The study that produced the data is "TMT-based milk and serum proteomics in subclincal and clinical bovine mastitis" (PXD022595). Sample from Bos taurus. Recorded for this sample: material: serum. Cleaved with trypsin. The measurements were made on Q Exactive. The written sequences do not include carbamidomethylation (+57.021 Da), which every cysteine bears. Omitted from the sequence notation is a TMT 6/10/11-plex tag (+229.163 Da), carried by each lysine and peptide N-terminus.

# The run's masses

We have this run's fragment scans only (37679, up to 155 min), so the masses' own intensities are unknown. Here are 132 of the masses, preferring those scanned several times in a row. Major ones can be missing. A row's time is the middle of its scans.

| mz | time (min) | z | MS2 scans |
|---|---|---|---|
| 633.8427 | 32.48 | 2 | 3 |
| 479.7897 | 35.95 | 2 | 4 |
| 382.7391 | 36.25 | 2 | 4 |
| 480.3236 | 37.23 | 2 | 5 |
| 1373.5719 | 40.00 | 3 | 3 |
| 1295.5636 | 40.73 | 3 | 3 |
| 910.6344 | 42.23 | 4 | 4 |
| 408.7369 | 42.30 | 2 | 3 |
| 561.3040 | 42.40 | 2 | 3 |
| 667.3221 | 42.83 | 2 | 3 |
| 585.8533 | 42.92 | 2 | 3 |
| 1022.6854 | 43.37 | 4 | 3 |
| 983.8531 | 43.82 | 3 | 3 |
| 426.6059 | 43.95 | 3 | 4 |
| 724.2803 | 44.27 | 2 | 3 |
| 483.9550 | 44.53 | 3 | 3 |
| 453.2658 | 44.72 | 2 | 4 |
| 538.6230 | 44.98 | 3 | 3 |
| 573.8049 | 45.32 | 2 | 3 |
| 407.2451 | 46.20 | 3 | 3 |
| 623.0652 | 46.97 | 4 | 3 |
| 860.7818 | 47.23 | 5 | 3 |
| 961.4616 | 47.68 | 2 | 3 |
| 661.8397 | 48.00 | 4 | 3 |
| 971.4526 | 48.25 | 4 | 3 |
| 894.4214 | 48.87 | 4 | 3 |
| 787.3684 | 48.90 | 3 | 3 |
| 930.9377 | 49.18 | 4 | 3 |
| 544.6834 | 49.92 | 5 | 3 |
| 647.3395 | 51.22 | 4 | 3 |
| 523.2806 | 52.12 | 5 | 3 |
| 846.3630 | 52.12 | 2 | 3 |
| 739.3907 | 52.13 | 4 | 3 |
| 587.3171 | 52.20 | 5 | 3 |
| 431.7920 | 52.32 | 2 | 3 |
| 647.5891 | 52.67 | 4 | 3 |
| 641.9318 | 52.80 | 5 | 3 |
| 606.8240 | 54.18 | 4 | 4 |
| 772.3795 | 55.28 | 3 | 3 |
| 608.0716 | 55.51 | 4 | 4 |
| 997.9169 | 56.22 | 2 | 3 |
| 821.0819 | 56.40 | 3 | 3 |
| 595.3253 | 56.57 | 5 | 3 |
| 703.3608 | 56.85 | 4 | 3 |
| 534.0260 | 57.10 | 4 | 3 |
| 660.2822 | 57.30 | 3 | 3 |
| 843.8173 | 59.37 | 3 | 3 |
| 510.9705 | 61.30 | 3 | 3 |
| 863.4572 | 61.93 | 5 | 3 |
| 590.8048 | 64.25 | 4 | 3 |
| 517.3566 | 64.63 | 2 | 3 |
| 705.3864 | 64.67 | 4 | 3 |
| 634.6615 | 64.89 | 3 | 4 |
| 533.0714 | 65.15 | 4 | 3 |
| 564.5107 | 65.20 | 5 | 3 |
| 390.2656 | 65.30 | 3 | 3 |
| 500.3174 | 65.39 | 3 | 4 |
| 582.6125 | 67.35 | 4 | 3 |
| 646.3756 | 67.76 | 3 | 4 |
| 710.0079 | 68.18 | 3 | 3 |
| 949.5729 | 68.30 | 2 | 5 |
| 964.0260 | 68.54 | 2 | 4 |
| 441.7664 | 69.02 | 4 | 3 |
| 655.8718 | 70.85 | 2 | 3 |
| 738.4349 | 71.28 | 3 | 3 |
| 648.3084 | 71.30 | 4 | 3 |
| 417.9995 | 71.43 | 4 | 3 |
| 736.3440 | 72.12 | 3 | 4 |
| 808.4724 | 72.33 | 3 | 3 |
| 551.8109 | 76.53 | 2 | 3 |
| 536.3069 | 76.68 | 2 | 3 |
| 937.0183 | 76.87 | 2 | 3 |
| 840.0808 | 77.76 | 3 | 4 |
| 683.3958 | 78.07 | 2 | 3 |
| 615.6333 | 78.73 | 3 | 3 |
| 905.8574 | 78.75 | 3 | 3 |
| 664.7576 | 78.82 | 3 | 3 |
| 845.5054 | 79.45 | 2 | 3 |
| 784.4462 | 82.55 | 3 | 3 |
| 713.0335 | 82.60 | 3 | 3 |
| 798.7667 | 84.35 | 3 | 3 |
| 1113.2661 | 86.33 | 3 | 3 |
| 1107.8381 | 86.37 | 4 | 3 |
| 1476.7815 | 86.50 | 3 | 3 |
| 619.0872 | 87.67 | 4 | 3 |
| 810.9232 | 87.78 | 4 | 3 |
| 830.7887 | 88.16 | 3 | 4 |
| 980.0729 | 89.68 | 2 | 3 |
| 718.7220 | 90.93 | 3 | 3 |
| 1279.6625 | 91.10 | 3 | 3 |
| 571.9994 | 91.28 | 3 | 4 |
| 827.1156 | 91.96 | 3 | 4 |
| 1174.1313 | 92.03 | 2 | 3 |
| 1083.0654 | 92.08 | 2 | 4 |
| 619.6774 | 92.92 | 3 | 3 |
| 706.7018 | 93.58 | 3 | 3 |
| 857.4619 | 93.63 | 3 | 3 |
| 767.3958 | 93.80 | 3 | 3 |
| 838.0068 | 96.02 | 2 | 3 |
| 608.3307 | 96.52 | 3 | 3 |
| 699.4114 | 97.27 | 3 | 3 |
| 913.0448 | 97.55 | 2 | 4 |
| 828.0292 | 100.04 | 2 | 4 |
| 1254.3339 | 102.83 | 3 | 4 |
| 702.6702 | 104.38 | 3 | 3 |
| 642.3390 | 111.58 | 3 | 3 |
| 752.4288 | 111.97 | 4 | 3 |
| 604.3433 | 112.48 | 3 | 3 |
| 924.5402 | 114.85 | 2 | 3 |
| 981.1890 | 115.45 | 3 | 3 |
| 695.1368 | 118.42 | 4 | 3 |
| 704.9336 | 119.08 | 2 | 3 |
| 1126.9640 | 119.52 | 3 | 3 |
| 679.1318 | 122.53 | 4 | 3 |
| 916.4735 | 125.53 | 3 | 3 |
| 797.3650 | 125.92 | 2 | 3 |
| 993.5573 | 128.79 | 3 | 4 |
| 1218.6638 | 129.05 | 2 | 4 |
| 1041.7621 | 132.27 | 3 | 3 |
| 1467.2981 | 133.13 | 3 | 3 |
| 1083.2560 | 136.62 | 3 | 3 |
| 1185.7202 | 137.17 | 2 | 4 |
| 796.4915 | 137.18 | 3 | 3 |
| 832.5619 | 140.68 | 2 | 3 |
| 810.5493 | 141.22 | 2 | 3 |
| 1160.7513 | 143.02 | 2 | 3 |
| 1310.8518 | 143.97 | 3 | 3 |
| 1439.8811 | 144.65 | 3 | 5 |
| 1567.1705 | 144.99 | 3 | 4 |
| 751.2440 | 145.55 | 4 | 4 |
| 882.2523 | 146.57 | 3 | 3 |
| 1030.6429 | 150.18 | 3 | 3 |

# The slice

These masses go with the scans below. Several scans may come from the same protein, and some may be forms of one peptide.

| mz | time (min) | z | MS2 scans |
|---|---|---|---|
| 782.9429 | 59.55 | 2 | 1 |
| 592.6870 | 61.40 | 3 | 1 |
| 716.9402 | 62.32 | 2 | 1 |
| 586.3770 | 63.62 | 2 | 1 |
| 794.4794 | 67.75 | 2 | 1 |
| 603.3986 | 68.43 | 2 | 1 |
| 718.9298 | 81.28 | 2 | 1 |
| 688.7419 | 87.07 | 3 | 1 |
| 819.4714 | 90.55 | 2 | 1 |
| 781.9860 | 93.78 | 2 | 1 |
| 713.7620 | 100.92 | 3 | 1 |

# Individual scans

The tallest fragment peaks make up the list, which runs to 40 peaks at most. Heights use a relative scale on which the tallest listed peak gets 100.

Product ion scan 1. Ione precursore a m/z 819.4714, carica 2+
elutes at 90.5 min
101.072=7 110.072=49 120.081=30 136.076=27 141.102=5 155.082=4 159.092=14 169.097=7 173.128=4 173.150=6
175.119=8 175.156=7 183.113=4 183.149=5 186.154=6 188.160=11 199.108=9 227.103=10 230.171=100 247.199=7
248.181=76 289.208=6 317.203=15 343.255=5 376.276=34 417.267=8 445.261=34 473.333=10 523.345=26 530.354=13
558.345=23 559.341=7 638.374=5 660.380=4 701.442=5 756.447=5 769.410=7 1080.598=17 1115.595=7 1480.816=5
Potential peptides:
1. SQLPTIMDFK (prob. 99%)
Fragment assignments:
- immonium Q, 101.072
- immonium F, 120.081
- cleaved tag, 230.171
- a1, 289.208
- b1, 317.203
- y1, 376.276
- a2, 417.267
- b2, 445.261
- y2, 523.345
- a3, 530.354
- b3, 558.345
- y3, 638.374
- b5, 756.447
- y4, 769.410
- y7, 1080.598
- b8, 1115.595

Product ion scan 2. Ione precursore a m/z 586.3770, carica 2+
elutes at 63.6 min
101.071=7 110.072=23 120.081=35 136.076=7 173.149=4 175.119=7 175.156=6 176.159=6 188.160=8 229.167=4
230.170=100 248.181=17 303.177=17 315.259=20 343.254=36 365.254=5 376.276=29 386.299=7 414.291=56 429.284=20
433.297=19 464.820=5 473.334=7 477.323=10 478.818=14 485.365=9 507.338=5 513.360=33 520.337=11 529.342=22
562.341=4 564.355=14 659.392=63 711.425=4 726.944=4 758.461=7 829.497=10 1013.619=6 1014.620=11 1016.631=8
Potential peptides:
1. LAVPEGK (prob. 99%)
Fragment assignments:
- cleaved tag, 230.170
- a1, 315.259
- b1, 343.254
- y1, 376.276
- a2, 386.299
- b2, 414.291
- y2, 433.297
- a3, 485.365
- b3, 513.360
- y3, 562.341
- y4, 659.392
- y5, 758.461
- y6, 829.497

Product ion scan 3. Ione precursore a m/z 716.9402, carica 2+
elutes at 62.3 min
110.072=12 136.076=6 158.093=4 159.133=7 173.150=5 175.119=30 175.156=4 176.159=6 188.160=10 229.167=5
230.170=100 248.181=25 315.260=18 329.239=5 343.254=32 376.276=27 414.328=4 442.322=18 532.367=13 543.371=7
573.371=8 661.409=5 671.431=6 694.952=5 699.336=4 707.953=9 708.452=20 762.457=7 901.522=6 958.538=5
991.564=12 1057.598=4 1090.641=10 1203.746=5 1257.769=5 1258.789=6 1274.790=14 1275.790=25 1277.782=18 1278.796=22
Potential peptides:
1. LVTQTEGVK (prob. 99%)
Fragment assignments:
- cleaved tag, 230.170
- a1, 315.260
- b1, 343.254
- y1, 376.276
- a2, 414.328
- b2, 442.322
- y3, 532.367
- b3, 543.371
- y4, 661.409
- b4, 671.431
- y5, 762.457
- b6, 901.522
- b7, 958.538
- y7, 991.564
- y8, 1090.641

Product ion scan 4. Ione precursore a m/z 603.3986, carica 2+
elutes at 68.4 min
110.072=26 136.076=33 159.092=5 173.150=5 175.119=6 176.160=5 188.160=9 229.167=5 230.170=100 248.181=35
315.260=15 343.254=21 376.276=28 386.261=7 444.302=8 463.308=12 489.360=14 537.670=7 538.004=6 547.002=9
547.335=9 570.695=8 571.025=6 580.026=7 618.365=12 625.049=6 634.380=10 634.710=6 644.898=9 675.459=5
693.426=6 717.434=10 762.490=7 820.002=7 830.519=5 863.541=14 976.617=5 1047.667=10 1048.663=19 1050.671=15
Potential peptides:
1. LTSSVLK (prob. 99%)
Fragment assignments:
- cleaved tag, 230.170
- a1, 315.260
- b1, 343.254
- y1, 376.276
- b2, 444.302
- y2, 489.360
- b4, 618.365
- y4, 675.459
- b5, 717.434
- y5, 762.490
- b6, 830.519
- y6, 863.541

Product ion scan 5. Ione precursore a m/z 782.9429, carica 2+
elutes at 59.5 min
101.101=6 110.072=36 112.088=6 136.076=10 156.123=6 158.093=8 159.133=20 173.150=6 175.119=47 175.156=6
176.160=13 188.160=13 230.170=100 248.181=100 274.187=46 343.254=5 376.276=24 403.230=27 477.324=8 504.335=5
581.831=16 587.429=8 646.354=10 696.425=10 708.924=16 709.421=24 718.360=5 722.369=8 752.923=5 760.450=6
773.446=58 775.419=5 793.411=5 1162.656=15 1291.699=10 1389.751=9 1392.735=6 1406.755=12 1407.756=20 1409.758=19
Potential peptides:
1. KMELSDEVR (prob. 98%)
Fragment assignments:
- immonium R-17, 112.088
- y1-17, 158.093
- y1, 175.119
- cleaved tag, 230.170
- y2, 274.187
- y3, 403.230
- b6^2, 581.831
- b1, 587.429
- b7^2, 646.354
- b6, 1162.656
- b7, 1291.699

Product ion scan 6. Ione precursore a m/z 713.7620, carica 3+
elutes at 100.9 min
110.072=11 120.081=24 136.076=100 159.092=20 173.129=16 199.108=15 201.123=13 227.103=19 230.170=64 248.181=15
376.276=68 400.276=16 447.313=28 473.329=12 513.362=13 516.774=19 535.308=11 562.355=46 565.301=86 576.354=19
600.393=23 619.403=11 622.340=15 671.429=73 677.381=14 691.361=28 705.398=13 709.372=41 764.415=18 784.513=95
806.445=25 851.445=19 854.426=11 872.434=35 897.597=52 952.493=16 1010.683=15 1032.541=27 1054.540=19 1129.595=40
Potential peptides:
1. GIISALLLPPETEEAK (prob. 99%)
Fragment assignments:
- internal-IS-28, 173.129
- internal-PE-28, 199.108
- internal-IS, 201.123
- internal-PE, 227.103
- cleaved tag, 230.170
- y1, 376.276
- b2, 400.276
- y2, 447.313
- b3, 513.362
- y7^2, 516.774
- y8^2, 565.301
- y3, 576.354
- b4, 600.393
- b5, 671.429
- y4, 705.398
- b6, 784.513
- y5, 806.445
- b7, 897.597
- b8, 1010.683
- y7, 1032.541
- y8, 1129.595
Another precursor seems to contribute: YAASSYLSLTSSDWK (3+, m/z 713.05): b3 535.308, y2 562.355, b4 622.340, y3 677.381, b5 709.372, y4 764.415, y5 851.445, b6 872.434, y6 952.493

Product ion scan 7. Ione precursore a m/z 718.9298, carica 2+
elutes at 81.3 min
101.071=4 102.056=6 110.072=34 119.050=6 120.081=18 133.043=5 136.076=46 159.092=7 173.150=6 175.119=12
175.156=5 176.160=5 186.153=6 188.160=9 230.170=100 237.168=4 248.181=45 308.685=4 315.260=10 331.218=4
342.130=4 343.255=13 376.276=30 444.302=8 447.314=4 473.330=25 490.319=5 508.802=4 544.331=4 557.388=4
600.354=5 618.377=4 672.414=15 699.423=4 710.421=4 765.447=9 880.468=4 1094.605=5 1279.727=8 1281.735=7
Potential peptides:
1. LTLDFQNK (prob. 99%)
Fragment assignments:
- immonium Q, 101.071
- immonium F, 120.081
- cleaved tag, 230.170
- a1, 315.260
- b1, 343.255
- y1, 376.276
- b2, 444.302
- y2, 490.319
- b3, 557.388
- y3, 618.377
- b4, 672.414
- p-17^2, 710.421
- y4, 765.447
- y5, 880.468
- y7, 1094.605

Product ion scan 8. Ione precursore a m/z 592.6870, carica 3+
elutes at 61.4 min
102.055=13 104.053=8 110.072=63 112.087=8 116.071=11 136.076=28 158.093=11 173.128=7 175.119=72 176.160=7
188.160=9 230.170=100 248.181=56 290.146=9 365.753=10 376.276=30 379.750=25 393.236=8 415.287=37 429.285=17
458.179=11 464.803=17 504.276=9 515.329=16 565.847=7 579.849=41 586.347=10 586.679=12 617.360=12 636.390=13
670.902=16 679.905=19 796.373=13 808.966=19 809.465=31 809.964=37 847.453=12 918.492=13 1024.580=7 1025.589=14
Potential peptides:
1. KGNVATEISIER selected as M+1 (prob. 99%)
Fragment assignments:
- immonium E, 102.055
- immonium R-17, 112.087
- y1-17, 158.093
- y1, 175.119
- cleaved tag, 230.170
- b3^2, 379.750
- b4^2, 429.285
- b5^2, 464.803
- y4, 504.276
- b6^2, 515.329
- b7^2, 579.849
- p-18^3, 586.347
- p-17^3, 586.679
- y5, 617.360
- b8^2, 636.390
- b9-18^2, 670.902
- b9^2, 679.905
- y7, 847.453
- y8, 918.492

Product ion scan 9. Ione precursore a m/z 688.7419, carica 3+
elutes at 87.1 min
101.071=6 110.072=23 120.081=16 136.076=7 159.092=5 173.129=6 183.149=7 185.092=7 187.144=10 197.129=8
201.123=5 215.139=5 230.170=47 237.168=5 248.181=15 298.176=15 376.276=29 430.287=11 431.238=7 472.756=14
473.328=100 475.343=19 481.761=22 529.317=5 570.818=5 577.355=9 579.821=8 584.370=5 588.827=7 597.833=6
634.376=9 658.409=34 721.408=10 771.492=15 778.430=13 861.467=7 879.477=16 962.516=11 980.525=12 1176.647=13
Potential peptides:
1. LFSGSNTLHLVSTTK selected as M+1 (prob. 40%)
Fragment assignments:
- immonium H, 110.072
- immonium F, 120.081
- cleaved tag, 230.170
- y1, 376.276
- b3, 577.355
- b4, 634.376
- b5, 721.408
- y13-18^2, 778.430

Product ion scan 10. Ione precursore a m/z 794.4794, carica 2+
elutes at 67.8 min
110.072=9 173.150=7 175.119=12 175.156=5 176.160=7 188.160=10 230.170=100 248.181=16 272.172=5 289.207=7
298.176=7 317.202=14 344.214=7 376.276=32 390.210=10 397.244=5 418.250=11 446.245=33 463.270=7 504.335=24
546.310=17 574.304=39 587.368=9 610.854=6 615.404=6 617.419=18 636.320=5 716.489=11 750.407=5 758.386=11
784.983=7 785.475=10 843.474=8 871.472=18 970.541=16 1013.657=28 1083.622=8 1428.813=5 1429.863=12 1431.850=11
Potential peptides:
1. SEQPSLVIQK selected as M+1 (prob. 99%)
Fragment assignments:
- cleaved tag, 230.170
- a1, 289.207
- internal-PSL, 298.176
- b1, 317.202
- y1, 376.276
- internal-PSLV, 397.244
- a2, 418.250
- b2, 446.245
- y2, 504.335
- a3, 546.310
- b3, 574.304
- y3, 617.419
- y4, 716.489
- b5, 758.386
- a6, 843.474
- b6, 871.472
- b7, 970.541
- y7, 1013.657
- b8, 1083.622

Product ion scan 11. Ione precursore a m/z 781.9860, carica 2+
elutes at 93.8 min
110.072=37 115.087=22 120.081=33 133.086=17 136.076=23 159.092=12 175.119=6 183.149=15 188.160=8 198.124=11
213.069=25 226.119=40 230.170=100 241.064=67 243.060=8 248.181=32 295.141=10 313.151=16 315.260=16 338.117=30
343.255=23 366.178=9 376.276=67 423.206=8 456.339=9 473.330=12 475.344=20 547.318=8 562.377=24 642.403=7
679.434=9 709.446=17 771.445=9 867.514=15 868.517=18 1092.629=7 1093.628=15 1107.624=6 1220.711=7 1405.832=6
Potential peptides:
1. ILGEELGFVK (prob. 99%)
Fragment assignments:
- immonium F, 120.081
- cleaved tag, 230.170
- a1, 315.260
- b1, 343.255
- y1, 376.276
- b2, 456.339
- y2, 475.344
- b4, 642.403
- y4, 679.434
- b5, 771.445
- y8, 1107.624
- y9, 1220.711

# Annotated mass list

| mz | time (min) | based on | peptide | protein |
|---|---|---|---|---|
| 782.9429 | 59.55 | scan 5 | KMELSDEVR | APOB |
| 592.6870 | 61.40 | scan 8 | KGNVATEISIER selected as M+1 | APOB |
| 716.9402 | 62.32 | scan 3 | LVTQTEGVK | APOB |
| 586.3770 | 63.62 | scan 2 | LAVPEGK | APOB |
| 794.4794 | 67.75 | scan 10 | SEQPSLVIQK selected as M+1 | APOB |
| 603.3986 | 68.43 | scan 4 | LTSSVLK | APOB |
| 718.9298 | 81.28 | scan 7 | LTLDFQNK | APOB |
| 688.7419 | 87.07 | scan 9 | LFSGSNTLHLVSTTK selected as M+1 (only a guess) | APOB, if the peptide is right |
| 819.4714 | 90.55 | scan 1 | SQLPTIMDFK | APOB |
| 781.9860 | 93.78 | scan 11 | ILGEELGFVK | APOB |
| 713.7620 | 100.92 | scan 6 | GIISALLLPPETEEAK | APOB |

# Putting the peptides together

- Scans 1, 2, 3, 4, 5, 6, 7, 8, 10 and 11: 10 peptides of Apolipoprotein B (APOB, E1BNR0). These scans cover residues 130-136, 156-171, 193-204, 503-509, 513-522, 530-538, 619-628, 776-785, 1032-1040 and 1089-1096 of its 4567 residues. Scan 9 may belong here too.